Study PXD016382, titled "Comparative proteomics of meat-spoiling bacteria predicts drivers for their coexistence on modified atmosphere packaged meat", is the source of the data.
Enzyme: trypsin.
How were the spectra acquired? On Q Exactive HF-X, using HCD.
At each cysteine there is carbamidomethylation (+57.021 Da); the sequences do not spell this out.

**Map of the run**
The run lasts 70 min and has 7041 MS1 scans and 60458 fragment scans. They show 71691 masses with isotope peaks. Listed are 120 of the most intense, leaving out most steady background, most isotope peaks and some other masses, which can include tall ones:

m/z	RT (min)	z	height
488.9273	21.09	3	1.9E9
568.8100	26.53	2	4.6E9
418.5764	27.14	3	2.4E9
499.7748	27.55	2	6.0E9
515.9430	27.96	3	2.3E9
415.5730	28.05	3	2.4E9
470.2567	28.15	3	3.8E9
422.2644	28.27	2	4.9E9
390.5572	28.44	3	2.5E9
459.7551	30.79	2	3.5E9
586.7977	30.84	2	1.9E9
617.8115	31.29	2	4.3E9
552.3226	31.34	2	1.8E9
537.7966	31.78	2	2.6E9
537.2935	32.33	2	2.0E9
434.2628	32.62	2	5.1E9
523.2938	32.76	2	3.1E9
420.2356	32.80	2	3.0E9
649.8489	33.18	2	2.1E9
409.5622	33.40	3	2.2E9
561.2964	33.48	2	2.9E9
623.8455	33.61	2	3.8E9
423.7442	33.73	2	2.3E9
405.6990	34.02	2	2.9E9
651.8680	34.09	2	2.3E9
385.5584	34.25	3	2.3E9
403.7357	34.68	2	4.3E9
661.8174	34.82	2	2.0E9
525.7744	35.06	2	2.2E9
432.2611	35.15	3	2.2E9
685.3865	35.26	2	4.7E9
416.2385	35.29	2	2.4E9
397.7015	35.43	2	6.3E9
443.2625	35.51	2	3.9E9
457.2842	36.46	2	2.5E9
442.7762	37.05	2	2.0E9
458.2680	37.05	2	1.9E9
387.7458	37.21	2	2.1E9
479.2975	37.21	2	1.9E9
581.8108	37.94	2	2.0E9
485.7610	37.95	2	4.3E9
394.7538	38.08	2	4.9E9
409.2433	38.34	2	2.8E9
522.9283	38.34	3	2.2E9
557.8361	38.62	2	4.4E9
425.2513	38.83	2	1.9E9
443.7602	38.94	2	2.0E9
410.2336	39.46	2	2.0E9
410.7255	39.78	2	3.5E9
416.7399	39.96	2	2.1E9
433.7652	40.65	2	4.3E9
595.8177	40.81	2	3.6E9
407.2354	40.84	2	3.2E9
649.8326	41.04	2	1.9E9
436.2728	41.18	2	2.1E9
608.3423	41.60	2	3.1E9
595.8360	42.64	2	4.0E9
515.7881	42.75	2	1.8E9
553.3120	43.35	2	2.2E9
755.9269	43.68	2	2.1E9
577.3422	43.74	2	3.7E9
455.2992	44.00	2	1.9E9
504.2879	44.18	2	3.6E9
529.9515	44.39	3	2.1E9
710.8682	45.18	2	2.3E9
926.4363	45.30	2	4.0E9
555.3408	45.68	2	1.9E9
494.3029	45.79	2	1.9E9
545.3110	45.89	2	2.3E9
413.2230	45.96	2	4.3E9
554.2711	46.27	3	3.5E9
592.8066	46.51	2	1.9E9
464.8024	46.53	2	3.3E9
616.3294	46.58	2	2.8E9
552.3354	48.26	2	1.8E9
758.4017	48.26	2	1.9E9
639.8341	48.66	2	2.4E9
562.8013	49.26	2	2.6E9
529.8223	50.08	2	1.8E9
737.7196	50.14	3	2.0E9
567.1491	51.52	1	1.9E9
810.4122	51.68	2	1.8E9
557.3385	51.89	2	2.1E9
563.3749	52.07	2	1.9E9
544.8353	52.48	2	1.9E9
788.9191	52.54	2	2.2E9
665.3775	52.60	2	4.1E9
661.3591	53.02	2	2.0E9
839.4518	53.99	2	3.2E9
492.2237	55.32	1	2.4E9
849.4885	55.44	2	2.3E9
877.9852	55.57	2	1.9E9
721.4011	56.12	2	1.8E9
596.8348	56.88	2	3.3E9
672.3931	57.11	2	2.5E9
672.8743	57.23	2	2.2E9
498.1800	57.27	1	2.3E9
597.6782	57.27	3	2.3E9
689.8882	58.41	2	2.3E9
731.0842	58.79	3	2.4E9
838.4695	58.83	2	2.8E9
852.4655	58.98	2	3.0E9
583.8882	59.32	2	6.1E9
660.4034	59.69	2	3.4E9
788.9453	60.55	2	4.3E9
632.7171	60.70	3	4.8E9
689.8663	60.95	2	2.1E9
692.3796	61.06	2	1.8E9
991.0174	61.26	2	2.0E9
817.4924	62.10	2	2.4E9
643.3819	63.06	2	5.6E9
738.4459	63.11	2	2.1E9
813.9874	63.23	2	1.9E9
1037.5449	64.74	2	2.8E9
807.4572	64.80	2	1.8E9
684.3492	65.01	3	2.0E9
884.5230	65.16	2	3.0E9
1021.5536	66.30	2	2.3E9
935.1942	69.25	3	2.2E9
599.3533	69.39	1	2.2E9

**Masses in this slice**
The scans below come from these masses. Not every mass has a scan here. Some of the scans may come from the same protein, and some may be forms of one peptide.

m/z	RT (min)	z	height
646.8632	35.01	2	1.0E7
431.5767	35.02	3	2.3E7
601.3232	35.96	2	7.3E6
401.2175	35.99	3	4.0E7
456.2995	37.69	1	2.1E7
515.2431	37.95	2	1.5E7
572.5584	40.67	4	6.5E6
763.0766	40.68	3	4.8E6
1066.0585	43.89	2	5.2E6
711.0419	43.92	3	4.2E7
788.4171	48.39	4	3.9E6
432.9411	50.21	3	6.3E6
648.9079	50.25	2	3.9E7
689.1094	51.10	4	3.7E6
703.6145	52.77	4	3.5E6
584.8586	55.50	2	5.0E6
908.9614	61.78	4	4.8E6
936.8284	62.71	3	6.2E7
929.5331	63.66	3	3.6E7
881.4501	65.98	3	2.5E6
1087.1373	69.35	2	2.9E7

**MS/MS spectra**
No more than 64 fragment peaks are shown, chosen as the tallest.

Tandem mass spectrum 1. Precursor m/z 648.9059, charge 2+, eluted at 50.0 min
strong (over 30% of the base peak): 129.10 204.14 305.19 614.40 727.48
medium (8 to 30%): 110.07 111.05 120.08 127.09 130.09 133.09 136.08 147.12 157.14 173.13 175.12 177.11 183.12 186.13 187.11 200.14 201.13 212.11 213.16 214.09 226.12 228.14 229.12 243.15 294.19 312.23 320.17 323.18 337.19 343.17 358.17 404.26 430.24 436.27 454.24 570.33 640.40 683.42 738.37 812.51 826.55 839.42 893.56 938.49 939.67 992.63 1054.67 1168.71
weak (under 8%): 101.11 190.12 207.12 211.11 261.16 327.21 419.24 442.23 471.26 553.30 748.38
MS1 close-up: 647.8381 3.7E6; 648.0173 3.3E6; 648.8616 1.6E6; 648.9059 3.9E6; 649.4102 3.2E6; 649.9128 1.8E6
ID: KNDLVLPLVTGK (confidence 0.99)
Assigned peaks: 101.11 is a(1) | 129.10 is y(1)-18 | 130.09 is y(1)-17 | 147.12 is y(1) | 173.13 is internal-VT-28 | 183.12 is internal-VT-18 | 186.13 is y(2)-18 | 187.11 is y(2)-17 | 201.13 is internal-VT | 204.14 is y(2) | 213.16 is internal-LV | 226.12 is b(2)-17 | 229.12 is internal-DL | 243.15 is b(2) | 305.19 is y(3) | 343.17 is internal-NDL | 358.17 is b(3) | 404.26 is y(4) | 442.23 is internal-NDLV | 454.24 is b(4)-17 | 471.26 is b(4) | 553.30 is b(5)-17 | 570.33 is b(5) | 614.40 is y(6) | 640.40 is precursor-17^2 | 683.42 is b(6) | 727.48 is y(7) | 826.55 is y(8) | 893.56 is b(8) | 992.63 is b(9) | 1054.67 is y(10) | 1168.71 is y(11)

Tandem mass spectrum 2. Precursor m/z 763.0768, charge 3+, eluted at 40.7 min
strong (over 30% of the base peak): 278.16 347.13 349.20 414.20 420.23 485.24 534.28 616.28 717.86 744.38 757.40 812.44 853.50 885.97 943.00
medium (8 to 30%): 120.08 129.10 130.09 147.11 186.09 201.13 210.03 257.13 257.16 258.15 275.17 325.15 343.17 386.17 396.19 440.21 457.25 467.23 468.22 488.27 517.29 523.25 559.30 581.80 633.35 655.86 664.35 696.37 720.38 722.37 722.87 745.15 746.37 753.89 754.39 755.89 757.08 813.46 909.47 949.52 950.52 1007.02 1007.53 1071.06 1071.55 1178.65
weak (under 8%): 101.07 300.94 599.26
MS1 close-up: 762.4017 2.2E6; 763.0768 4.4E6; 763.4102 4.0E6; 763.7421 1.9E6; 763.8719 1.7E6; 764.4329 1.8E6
ID: RGQVVVVDGERDEALFNQQK (confidence 0.90)
Assigned peaks: 101.07 is immonium Q | 120.08 is immonium F | 129.10 is y(1)-18 | 130.09 is y(1)-17 | 147.11 is y(1) | 257.16 is y(2)-18 | 258.15 is y(2)-17 | 275.17 is y(2) | 655.86 is b(12)^2 | 664.35 is y(5) | 717.86 is y(12)^2 | 720.38 is b(13)^2 | 755.89 is b(14)^2 | 757.08 is precursor-18^3 | 757.40 is precursor-17^3 | 812.44 is b(15)^2 | 853.50 is b(8) | 885.97 is b(16)^2 | 943.00 is b(17)^2 | 1007.02 is b(18)^2 | 1007.53 is b(18)^2+i | 1071.06 is b(19)^2 | 1071.55 is b(19)^2+i | 1178.65 is b(11)-17

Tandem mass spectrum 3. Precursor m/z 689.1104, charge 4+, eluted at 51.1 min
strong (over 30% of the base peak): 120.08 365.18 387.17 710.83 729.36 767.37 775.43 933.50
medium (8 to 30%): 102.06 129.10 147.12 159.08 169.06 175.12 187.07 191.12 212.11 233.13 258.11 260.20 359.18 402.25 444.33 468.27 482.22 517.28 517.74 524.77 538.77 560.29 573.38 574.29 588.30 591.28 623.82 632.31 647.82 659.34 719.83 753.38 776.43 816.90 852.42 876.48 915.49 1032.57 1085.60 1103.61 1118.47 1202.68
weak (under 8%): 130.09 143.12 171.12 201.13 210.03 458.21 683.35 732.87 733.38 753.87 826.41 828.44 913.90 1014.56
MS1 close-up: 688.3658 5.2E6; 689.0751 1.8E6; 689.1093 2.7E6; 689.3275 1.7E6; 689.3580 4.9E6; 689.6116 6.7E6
ID: EGAFATTVAHDSHNIVAVGTSDEAILK (confidence 0.90)
Assigned peaks: 102.06 is a(1) | 120.08 is immonium F | 129.10 is y(1)-18 | 130.09 is y(1)-17 | 143.12 is internal-VA-28 | 147.12 is y(1) | 159.08 is a(2) | 169.06 is b(2)-18 | 171.12 is internal-VA | 187.07 is b(2) | 201.13 is internal-TV | 258.11 is b(3) | 260.20 is y(2) | 387.17 is b(4)-18 | 444.33 is y(4) | 458.21 is b(5)-18 | 710.83 is b(14)-18^2 | 719.83 is b(14)^2 | 767.37 is b(15)-18^2 | 775.43 is y(7) | 816.90 is b(16)-18^2 | 852.42 is b(17)-18^2 | 876.48 is y(8) | 915.49 is y(9)-18 | 933.50 is y(9) | 1014.56 is y(10)-18 | 1032.57 is y(10) | 1085.60 is y(11)-18 | 1103.61 is y(11) | 1202.68 is y(12)

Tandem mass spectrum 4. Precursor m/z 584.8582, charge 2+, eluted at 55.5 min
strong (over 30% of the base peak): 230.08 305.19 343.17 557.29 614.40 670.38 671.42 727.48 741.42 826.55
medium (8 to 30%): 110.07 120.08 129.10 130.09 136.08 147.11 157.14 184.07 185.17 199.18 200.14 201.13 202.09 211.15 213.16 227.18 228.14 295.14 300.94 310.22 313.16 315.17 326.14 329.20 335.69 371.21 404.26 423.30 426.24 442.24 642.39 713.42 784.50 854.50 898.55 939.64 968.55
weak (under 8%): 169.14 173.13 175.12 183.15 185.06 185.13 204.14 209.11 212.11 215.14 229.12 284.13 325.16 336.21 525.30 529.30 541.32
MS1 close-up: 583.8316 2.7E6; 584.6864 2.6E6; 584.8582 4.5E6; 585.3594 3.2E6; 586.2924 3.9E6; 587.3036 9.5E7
Compared with scan 1, the neutral mass is about 128.10 Da lighter. Shared peaks include scan 1's y(1), y(2), y(3), y(4), y(6), y(7) and y(8). Moved by the same mass: scan 1's b(3) to 230.08 (b(2) here), b(4) to 343.17 (b(3) here), b(5) to 442.24 (b(4) here).
ID: NDLVLPLVTGK (confidence 0.99)
Assigned peaks: 129.10 is y(1)-18 | 130.09 is y(1)-17 | 147.11 is y(1) | 173.13 is internal-VT-28 | 183.15 is internal-LP-28 | 185.17 is internal-LV-28 | 201.13 is internal-VT | 202.09 is a(2) | 204.14 is y(2) | 211.15 is internal-LP | 213.16 is internal-LV | 229.12 is internal-DL | 230.08 is b(2) | 305.19 is y(3) | 310.22 is internal-VLP | 315.17 is a(3) | 325.16 is b(3)-18 | 326.14 is b(3)-17 | 343.17 is b(3) | 404.26 is y(4) | 423.30 is internal-LVLP | 442.24 is b(4) | 614.40 is y(6) | 727.48 is y(7) | 826.55 is y(8) | 939.64 is y(9)
Probable second peptide in the scan: RTAPMLALNLPNTLVK, charge 3, m/z 584.69; its peaks: 329.20 is b(3) | 557.29 is b(5) | 670.38 is b(6) | 671.42 is y(6) | 741.42 is b(7) | 784.50 is y(7) | 854.50 is b(8) | 898.55 is y(8) | 968.55 is b(9)

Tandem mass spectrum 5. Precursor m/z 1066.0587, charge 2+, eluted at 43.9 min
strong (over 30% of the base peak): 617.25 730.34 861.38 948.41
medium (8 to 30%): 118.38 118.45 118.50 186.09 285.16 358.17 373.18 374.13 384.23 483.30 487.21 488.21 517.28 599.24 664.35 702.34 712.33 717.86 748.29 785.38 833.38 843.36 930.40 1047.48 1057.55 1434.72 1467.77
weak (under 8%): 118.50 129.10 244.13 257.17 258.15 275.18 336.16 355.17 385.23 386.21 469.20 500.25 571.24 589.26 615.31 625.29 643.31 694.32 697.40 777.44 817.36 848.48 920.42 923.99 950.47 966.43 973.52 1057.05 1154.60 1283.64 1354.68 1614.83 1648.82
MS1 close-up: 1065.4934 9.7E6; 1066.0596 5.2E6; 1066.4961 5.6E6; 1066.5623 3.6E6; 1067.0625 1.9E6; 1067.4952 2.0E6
Relative to scan 2, the neutral mass is about 156.11 Da lighter. Shared peaks include scan 2's y(2), y(5) and y(12)^2. Shifted by that mass: that scan's b(8) to 697.40 (b(7) here).
ID: GQVVVVDGERDEALFNQQK (confidence 0.99)
Assigned peaks: 129.10 is y(1)-18 | 186.09 is b(2) | 257.17 is a(3) | 258.15 is y(2)-17 | 275.18 is y(2) | 285.16 is b(3) | 384.23 is b(4) | 385.23 is y(3)-18 | 386.21 is y(3)-17 | 483.30 is b(5) | 500.25 is y(4)-17 | 517.28 is y(4) | 664.35 is y(5) | 697.40 is b(7) | 717.86 is y(12)^2 | 777.44 is y(6) | 848.48 is y(7) | 923.99 is y(16)^2 | 973.52 is y(17)^2 | 1057.05 is precursor-18^2 | 1057.55 is precursor-17^2 | 1154.60 is b(11) | 1283.64 is b(12) | 1354.68 is b(13) | 1434.72 is y(12) | 1467.77 is b(14) | 1614.83 is b(15) | 1648.82 is y(14)

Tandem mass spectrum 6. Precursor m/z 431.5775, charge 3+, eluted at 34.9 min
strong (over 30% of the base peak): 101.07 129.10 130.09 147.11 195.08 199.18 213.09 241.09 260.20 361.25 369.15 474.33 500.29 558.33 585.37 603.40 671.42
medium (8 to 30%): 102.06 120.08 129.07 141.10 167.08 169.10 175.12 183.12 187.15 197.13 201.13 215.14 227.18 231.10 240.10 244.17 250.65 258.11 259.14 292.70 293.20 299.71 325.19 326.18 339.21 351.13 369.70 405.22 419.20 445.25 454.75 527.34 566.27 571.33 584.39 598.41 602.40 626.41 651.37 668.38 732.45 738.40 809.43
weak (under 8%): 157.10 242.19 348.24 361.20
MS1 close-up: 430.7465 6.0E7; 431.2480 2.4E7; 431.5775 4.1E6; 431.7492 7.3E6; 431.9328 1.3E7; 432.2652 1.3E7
ID: EVGVVASPHELR (confidence 0.90)
Assigned peaks: 102.06 is a(1) | 175.12 is y(1) | 201.13 is a(2) | 326.18 is y(5)^2 | 369.70 is y(6)^2 | 405.22 is y(7)^2 | 454.75 is y(8)^2 | 651.37 is y(5) | 738.40 is y(6) | 809.43 is y(7)

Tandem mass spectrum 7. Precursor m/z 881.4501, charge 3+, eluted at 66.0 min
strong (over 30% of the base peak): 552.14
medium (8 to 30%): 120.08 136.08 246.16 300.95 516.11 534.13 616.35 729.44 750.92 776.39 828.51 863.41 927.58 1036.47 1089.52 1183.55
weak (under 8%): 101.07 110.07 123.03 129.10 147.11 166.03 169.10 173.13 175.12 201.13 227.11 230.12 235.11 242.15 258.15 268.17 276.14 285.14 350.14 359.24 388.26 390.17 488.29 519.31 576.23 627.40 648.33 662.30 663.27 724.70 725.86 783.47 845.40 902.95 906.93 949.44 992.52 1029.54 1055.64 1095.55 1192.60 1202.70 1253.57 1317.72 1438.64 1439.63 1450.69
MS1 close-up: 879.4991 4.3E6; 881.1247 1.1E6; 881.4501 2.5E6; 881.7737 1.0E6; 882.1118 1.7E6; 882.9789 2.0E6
ID: TVIGLAEVMDYPAVFSGEEDMIQK (confidence 0.90)
Assigned peaks: 101.07 is immonium Q | 120.08 is immonium F | 129.10 is y(1)-18 | 136.08 is immonium Y | 147.11 is y(1) | 173.13 is a(2) | 201.13 is b(2) | 242.15 is internal-GLA | 258.15 is y(2)-17 | 268.17 is internal-PAV | 388.26 is y(3) | 725.86 is y(13)^2 | 783.47 is b(8) | 949.44 is y(8) | 1029.54 is b(10) | 1036.47 is y(9) | 1183.55 is y(10) | 1192.60 is b(11) | 1450.69 is y(13)
Probable second peptide in the scan: HFSYLQSPEYADFQVVLQELAR, charge 3, m/z 880.79; its peaks: 175.12 is y(1) | 246.16 is y(2) | 285.14 is b(2) | 359.24 is y(3) | 488.29 is y(4) | 616.35 is y(5) | 729.44 is y(6) | 828.51 is y(7) | 863.41 is b(7) | 927.58 is y(8) | 1089.52 is b(9) | 1202.70 is y(10) | 1438.64 is b(12)

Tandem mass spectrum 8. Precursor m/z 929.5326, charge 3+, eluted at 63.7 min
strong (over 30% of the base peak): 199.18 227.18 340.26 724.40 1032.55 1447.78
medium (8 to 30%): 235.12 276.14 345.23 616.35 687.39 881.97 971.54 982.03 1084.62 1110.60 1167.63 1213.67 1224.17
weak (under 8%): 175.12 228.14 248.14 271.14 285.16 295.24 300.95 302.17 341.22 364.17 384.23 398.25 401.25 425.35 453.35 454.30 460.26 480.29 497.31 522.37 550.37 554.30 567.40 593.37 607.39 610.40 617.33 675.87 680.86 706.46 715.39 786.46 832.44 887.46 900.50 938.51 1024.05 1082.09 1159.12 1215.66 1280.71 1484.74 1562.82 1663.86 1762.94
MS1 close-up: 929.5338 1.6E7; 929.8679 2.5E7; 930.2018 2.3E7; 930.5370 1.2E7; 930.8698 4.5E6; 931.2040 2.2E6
ID: ILLLNGVTSIVTDPHEIANVAGVDGIR (confidence 0.99)
Assigned peaks: 175.12 is y(1) | 199.18 is a(2) | 227.18 is b(2) | 235.12 is internal-PH | 271.14 is internal-NGV | 285.16 is internal-LNG | 302.17 is internal-TSI | 340.26 is b(3) | 341.22 is internal-LLN | 345.23 is y(3) | 364.17 is internal-PHE | 384.23 is internal-LNGV | 398.25 is internal-LLNG | 401.25 is internal-VTSI | 425.35 is a(4) | 453.35 is b(4) | 460.26 is y(4) | 550.37 is b(5)-17 | 567.40 is b(5) | 607.39 is b(6)-17 | 616.35 is y(6) | 675.87 is y(13)^2 | 687.39 is y(7) | 706.46 is b(7)-17 | 715.39 is y(14)-18^2 | 724.40 is y(14)^2 | 786.46 is y(8) | 832.44 is y(16)^2 | 881.97 is y(17)^2 | 900.50 is y(9) | 938.51 is y(18)^2 | 971.54 is y(10) | 982.03 is y(19)^2 | 1024.05 is y(20)-17^2 | 1032.55 is y(20)^2 | 1082.09 is y(21)^2 | 1084.62 is y(11) | 1110.60 is y(22)^2 | 1159.12 is y(23)-17^2 | 1167.63 is y(23)^2 | 1213.67 is y(12) | 1215.66 is y(24)-17^2 | 1224.17 is y(24)^2 | 1280.71 is y(25)^2 | 1447.78 is y(14) | 1562.82 is y(15) | 1663.86 is y(16) | 1762.94 is y(17)

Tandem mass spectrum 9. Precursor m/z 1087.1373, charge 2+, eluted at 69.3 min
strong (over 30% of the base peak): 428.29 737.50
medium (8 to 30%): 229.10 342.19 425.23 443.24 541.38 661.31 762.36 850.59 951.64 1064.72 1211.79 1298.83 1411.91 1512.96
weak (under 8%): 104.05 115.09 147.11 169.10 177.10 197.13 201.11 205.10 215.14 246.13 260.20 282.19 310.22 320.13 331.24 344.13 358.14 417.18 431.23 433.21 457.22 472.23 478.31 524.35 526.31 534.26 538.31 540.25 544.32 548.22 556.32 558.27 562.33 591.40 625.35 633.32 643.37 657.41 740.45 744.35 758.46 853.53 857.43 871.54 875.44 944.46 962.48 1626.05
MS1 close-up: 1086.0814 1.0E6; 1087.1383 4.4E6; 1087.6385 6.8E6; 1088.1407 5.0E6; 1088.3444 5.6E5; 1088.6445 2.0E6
ID: GFDPMLTLSFLTLPVIPALK (confidence 0.99)
Assigned peaks: 104.05 is immonium M | 147.11 is y(1) | 169.10 is internal-PA | 177.10 is a(2) | 197.13 is internal-PV | 201.11 is internal-PM-28 | 205.10 is b(2) | 215.14 is internal-LT | 229.10 is internal-PM | 260.20 is y(2) | 282.19 is internal-IPA | 310.22 is internal-LPV | 320.13 is b(3) | 331.24 is y(3) | 342.19 is internal-PML | 344.13 is internal-DPM | 417.18 is b(4) | 428.29 is y(4) | 443.24 is internal-PMLT | 457.22 is internal-DPML | 478.31 is internal-PVIPA | 524.35 is y(5)-17 | 541.38 is y(5) | 548.22 is b(5) | 556.32 is internal-PMLTL | 591.40 is internal-PVIPAL | 633.32 is a(6) | 661.31 is b(6) | 737.50 is y(7) | 744.35 is b(7)-18 | 762.36 is b(7) | 850.59 is y(8) | 857.43 is b(8)-18 | 875.44 is b(8) | 944.46 is b(9)-18 | 951.64 is y(9) | 962.48 is b(9) | 1064.72 is y(10) | 1211.79 is y(11) | 1298.83 is y(12) | 1411.91 is y(13) | 1512.96 is y(14) | 1626.05 is y(15)

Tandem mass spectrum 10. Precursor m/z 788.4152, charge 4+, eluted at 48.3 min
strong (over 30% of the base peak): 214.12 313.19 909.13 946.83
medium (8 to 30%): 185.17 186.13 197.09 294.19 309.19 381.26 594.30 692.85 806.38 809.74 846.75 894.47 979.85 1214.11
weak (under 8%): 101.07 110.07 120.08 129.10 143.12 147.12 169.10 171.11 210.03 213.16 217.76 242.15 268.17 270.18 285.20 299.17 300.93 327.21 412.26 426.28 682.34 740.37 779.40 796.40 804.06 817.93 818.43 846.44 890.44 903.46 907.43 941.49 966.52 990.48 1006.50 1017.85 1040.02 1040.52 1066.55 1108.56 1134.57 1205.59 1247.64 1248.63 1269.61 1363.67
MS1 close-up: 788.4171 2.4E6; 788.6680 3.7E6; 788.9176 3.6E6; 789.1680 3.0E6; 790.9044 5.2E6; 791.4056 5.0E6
ID: VNVIGIQPNHVETDHLHLQVTPDNGEFK (confidence 0.99)
Assigned peaks: 101.07 is immonium Q | 110.07 is immonium H | 120.08 is immonium F | 129.10 is y(1)-18 | 143.12 is internal-IG-28 | 147.12 is y(1) | 171.11 is internal-IG | 185.17 is internal-VI-28 | 186.13 is a(2) | 197.09 is b(2)-17 | 213.16 is internal-VI | 214.12 is b(2) | 242.15 is internal-IQ | 270.18 is internal-VIG | 285.20 is a(3) | 294.19 is y(2) | 299.17 is internal-GIQ | 313.19 is b(3) | 327.21 is internal-NVI | 412.26 is internal-IGIQ | 426.28 is b(4) | 594.30 is y(5) | 692.85 is y(12)^2 | 806.38 is y(7) | 809.74 is y(21)^3 | 817.93 is y(14)^2 | 818.43 is b(15)-18^2 | 907.43 is y(8) | 909.13 is y(24)^3 | 946.83 is y(25)^3 | 979.85 is y(26)^3 | 990.48 is y(17)^2 | 1006.50 is y(9) | 1017.85 is y(27)^3 | 1040.02 is y(18)^2 | 1040.52 is y(18)^2+i | 1108.56 is y(19)^2 | 1134.57 is y(10) | 1205.59 is y(21)-17^2 | 1214.11 is y(21)^2 | 1247.64 is y(11) | 1269.61 is y(22)-17^2

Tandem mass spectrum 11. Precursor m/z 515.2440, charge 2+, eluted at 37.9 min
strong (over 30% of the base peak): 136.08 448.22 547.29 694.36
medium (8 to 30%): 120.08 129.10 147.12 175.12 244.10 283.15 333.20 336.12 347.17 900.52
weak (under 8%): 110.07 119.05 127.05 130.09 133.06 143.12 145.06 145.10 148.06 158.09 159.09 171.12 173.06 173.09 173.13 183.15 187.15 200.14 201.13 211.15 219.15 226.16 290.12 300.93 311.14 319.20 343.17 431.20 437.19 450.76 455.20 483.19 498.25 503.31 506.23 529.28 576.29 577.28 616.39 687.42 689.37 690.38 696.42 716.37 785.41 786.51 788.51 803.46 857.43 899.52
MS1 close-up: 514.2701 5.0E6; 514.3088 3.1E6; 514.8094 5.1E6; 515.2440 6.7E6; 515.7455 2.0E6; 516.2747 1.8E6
ID: GDYFVTGDR (confidence 0.99)
Assigned peaks: 120.08 is immonium F | 136.08 is immonium Y | 145.06 is a(2) | 158.09 is y(1)-17 | 173.06 is b(2) | 173.13 is internal-VT-28 | 175.12 is y(1) | 201.13 is internal-VT | 283.15 is internal-YF-28 | 311.14 is internal-YF | 336.12 is b(3) | 347.17 is y(3) | 431.20 is y(4)-17 | 448.22 is y(4) | 455.20 is a(4) | 483.19 is b(4) | 529.28 is y(5)-18 | 547.29 is y(5) | 694.36 is y(6) | 857.43 is y(7)

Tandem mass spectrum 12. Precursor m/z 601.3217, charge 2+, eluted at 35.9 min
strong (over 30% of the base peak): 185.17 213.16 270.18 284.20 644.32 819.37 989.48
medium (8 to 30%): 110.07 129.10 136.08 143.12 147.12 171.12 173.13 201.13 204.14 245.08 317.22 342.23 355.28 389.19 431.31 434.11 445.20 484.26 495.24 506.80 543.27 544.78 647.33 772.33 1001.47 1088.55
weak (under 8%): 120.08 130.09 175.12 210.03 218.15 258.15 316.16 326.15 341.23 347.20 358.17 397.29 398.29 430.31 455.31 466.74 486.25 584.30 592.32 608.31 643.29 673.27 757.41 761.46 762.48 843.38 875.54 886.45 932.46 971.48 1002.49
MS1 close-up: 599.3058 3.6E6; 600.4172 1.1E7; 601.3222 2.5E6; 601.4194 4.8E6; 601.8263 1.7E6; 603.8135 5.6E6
ID: IVGIGDYHEAK (confidence 0.99)
Assigned peaks: 110.07 is immonium H | 129.10 is y(1)-18 | 130.09 is y(1)-17 | 136.08 is immonium Y | 143.12 is internal-GI-28 | 147.12 is y(1) | 171.12 is internal-GI | 185.17 is a(2) | 201.13 is y(2)-17 | 213.16 is b(2) | 218.15 is y(2) | 270.18 is b(3) | 347.20 is y(3) | 466.74 is y(8)^2 | 484.26 is y(4) | 495.24 is y(9)^2 | 544.78 is y(10)^2 | 592.32 is precursor-18^2 | 647.33 is y(5) | 819.37 is y(7) | 932.46 is y(8) | 989.48 is y(9) | 1088.55 is y(10)

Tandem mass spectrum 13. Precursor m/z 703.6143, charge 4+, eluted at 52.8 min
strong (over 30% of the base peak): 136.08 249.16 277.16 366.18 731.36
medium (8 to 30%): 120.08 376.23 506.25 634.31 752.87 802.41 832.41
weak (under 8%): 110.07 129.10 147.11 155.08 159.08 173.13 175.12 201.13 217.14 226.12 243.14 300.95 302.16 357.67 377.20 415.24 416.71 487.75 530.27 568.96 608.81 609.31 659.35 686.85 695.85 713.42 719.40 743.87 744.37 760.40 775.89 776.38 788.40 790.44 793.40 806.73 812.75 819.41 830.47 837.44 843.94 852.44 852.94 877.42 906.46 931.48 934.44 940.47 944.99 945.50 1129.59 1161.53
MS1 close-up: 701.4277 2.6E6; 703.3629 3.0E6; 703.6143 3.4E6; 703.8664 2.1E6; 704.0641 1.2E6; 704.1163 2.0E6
ID: YIVPGFIDAHVHIESSNVTPQEMAR via the M+1 peak (confidence 0.85) / none of these (confidence 0.15)
Assigned peaks: 110.07 is immonium H | 120.08 is immonium F | 136.08 is immonium Y | 155.08 is internal-PG | 173.13 is internal-VT-28 | 175.12 is y(1) | 201.13 is internal-VT | 226.12 is internal-PQ | 243.14 is internal-IE | 249.16 is a(2) | 277.16 is b(2) | 302.16 is internal-PGF | 357.67 is y(6)-17^2 | 366.18 is y(6)^2 | 376.23 is b(3) | 377.20 is y(3) | 415.24 is internal-PGFI | 416.71 is y(7)^2 | 506.25 is y(4) | 530.27 is internal-PGFID | 634.31 is y(5) | 731.36 is y(6) | 832.41 is y(7) | 931.48 is y(8) | 940.47 is b(17)^2

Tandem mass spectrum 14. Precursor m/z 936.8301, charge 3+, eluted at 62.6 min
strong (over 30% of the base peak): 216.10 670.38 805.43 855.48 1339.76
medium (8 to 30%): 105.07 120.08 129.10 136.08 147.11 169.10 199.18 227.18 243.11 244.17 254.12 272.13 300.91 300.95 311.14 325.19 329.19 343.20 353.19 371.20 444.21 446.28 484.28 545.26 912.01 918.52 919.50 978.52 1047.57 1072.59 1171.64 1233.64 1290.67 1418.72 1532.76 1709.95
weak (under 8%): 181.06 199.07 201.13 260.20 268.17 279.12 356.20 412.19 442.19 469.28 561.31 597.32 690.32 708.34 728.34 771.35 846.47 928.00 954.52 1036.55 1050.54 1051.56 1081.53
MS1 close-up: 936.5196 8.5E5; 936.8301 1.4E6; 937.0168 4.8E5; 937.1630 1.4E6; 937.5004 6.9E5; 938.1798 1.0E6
ID: SQLDTYFMLPSSVPAVSFEHAGAILK (confidence 0.90)
Assigned peaks: 120.08 is immonium F | 129.10 is y(1)-18 | 136.08 is immonium Y | 147.11 is y(1) | 169.10 is internal-PA | 199.07 is b(2)-17 | 216.10 is b(2) | 254.12 is internal-PSS-18 | 260.20 is y(2) | 268.17 is internal-VPA | 272.13 is internal-PSS | 279.12 is internal-FM | 311.14 is internal-YF | 329.19 is b(3) | 371.20 is internal-PSSV | 412.19 is internal-TYF | 442.19 is internal-YFM | 444.21 is b(4) | 545.26 is b(5) | 670.38 is y(13)^2 | 690.32 is b(6)-18 | 846.47 is y(17)-18^2 | 855.48 is y(17)^2 | 912.01 is y(18)^2 | 1072.59 is y(10) | 1081.53 is b(9)-18 | 1339.76 is y(13) | 1709.95 is y(17)
Probable second peptide in the scan: ILINQGWELPFDGTIR, charge 2, m/z 936.52; its peaks: 227.18 is b(2) | 446.28 is y(4) | 561.31 is y(5) | 805.43 is y(7) | 918.52 is y(8) | 954.52 is b(8) | 1047.57 is y(9) | 1233.64 is y(10) | 1290.67 is y(11) | 1418.72 is y(12)

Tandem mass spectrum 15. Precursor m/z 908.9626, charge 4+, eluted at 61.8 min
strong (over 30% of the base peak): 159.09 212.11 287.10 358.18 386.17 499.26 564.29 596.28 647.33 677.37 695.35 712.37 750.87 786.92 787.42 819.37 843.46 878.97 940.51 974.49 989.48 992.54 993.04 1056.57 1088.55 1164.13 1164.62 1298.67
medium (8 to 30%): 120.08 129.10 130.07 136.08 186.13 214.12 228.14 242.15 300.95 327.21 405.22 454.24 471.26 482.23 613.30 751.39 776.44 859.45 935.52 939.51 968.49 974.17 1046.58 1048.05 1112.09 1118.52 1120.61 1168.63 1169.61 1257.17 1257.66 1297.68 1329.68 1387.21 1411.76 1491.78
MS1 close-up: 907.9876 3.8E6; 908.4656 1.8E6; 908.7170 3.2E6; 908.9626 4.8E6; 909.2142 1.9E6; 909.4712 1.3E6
ID: N(deam)GNVLNVFDGSWSQQNIAIAGDKIVGIGDYHEAK via the M+2 peak (confidence 0.75) / NGN(deam)VLNVFDGSWSQQNIAIAGDKIVGIGDYHEAK via the M+2 peak (confidence 0.15)
Assigned peaks (top candidate): 120.08 is immonium F | 129.10 is y(1)-18 | 136.08 is immonium Y | 159.09 is immonium W | 186.13 is internal-NV-28 | 214.12 is internal-NV | 228.14 is internal-LN | 242.15 is internal-IAG | 287.10 is b(3) | 327.21 is internal-NVL | 358.18 is a(4) | 386.17 is b(4) | 471.26 is a(5) | 482.23 is b(5)-17 | 499.26 is b(5) | 596.28 is b(6)-17 | 613.30 is b(6) | 647.33 is y(5) | 695.35 is b(7)-17 | 712.37 is b(7) | 751.39 is y(14)^2 | 786.92 is y(15)^2 | 787.42 is y(15)^2+i | 819.37 is y(7) | 843.46 is y(16)^2 | 859.45 is b(8) | 878.97 is y(17)^2 | 935.52 is y(18)^2 | 974.49 is b(9) | 989.48 is y(9) | 992.54 is y(19)^2 | 993.04 is y(19)^2+i | 1048.05 is y(20)-17^2 | 1056.57 is y(20)^2 | 1088.55 is y(10) | 1112.09 is y(21)-17^2 | 1118.52 is b(11) | 1120.61 is y(21)^2 | 1164.13 is y(22)^2 | 1257.17 is y(23)^2

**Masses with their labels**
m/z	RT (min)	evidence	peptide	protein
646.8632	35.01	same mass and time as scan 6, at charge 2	EVGVVASPHELR	Acyl--CoA ligase (A0A1D2KGC6)
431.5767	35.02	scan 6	EVGVVASPHELR	Acyl--CoA ligase (A0A1D2KGC6)
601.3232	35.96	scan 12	IVGIGDYHEAK	adeC
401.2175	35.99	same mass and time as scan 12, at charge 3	IVGIGDYHEAK	adeC
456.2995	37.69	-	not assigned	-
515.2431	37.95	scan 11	GDYFVTGDR	Acyl--CoA ligase (A0A1D2KGC6)
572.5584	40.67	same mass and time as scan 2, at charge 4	RGQVVVVDGERDEALFNQQK	adeC
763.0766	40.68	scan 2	RGQVVVVDGERDEALFNQQK	adeC
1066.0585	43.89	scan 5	GQVVVVDGERDEALFNQQK	adeC
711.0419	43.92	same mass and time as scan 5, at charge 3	GQVVVVDGERDEALFNQQK	adeC
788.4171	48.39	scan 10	VNVIGIQPNHVETDHLHLQVTPDNGEFK	adeC
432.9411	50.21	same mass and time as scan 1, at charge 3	KNDLVLPLVTGK	adeC
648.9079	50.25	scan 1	KNDLVLPLVTGK	adeC
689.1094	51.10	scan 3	EGAFATTVAHDSHNIVAVGTSDEAILK	adeC
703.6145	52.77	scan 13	YIVPGFIDAHVHIESSNVTPQEMAR via the M+1 peak	adeC
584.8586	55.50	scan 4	NDLVLPLVTGK	adeC
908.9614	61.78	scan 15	N(deam)GNVLNVFDGSWSQQNIAIAGDKIVGIGDYHEAK via the M+2 peak (uncertain)	adeC
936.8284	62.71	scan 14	SQLDTYFMLPSSVPAVSFEHAGAILK	adeC
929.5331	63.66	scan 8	ILLLNGVTSIVTDPHEIANVAGVDGIR	adeC
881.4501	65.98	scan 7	TVIGLAEVMDYPAVFSGEEDMIQK	adeC
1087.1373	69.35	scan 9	GFDPMLTLSFLTLPVIPALK	adeC

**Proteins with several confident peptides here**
- Scans 1, 2, 3, 4, 5, 7, 8, 9, 10, 12, 13, 14 and 15: 13 peptides of Adenine deaminase (adeC, A0A2X0QK77). These scans cover residues 27-60, 69-120, 129-154, 166-189, 348-367, 381-420, 454-480 and 540-559 of its 580 residues.
- Scans 6 and 11: 2 peptides of Acyl--CoA ligase (CNY62_06000, A0A1D2KGC6). These scans cover residues 394-402 and 445-456 of its 521 residues.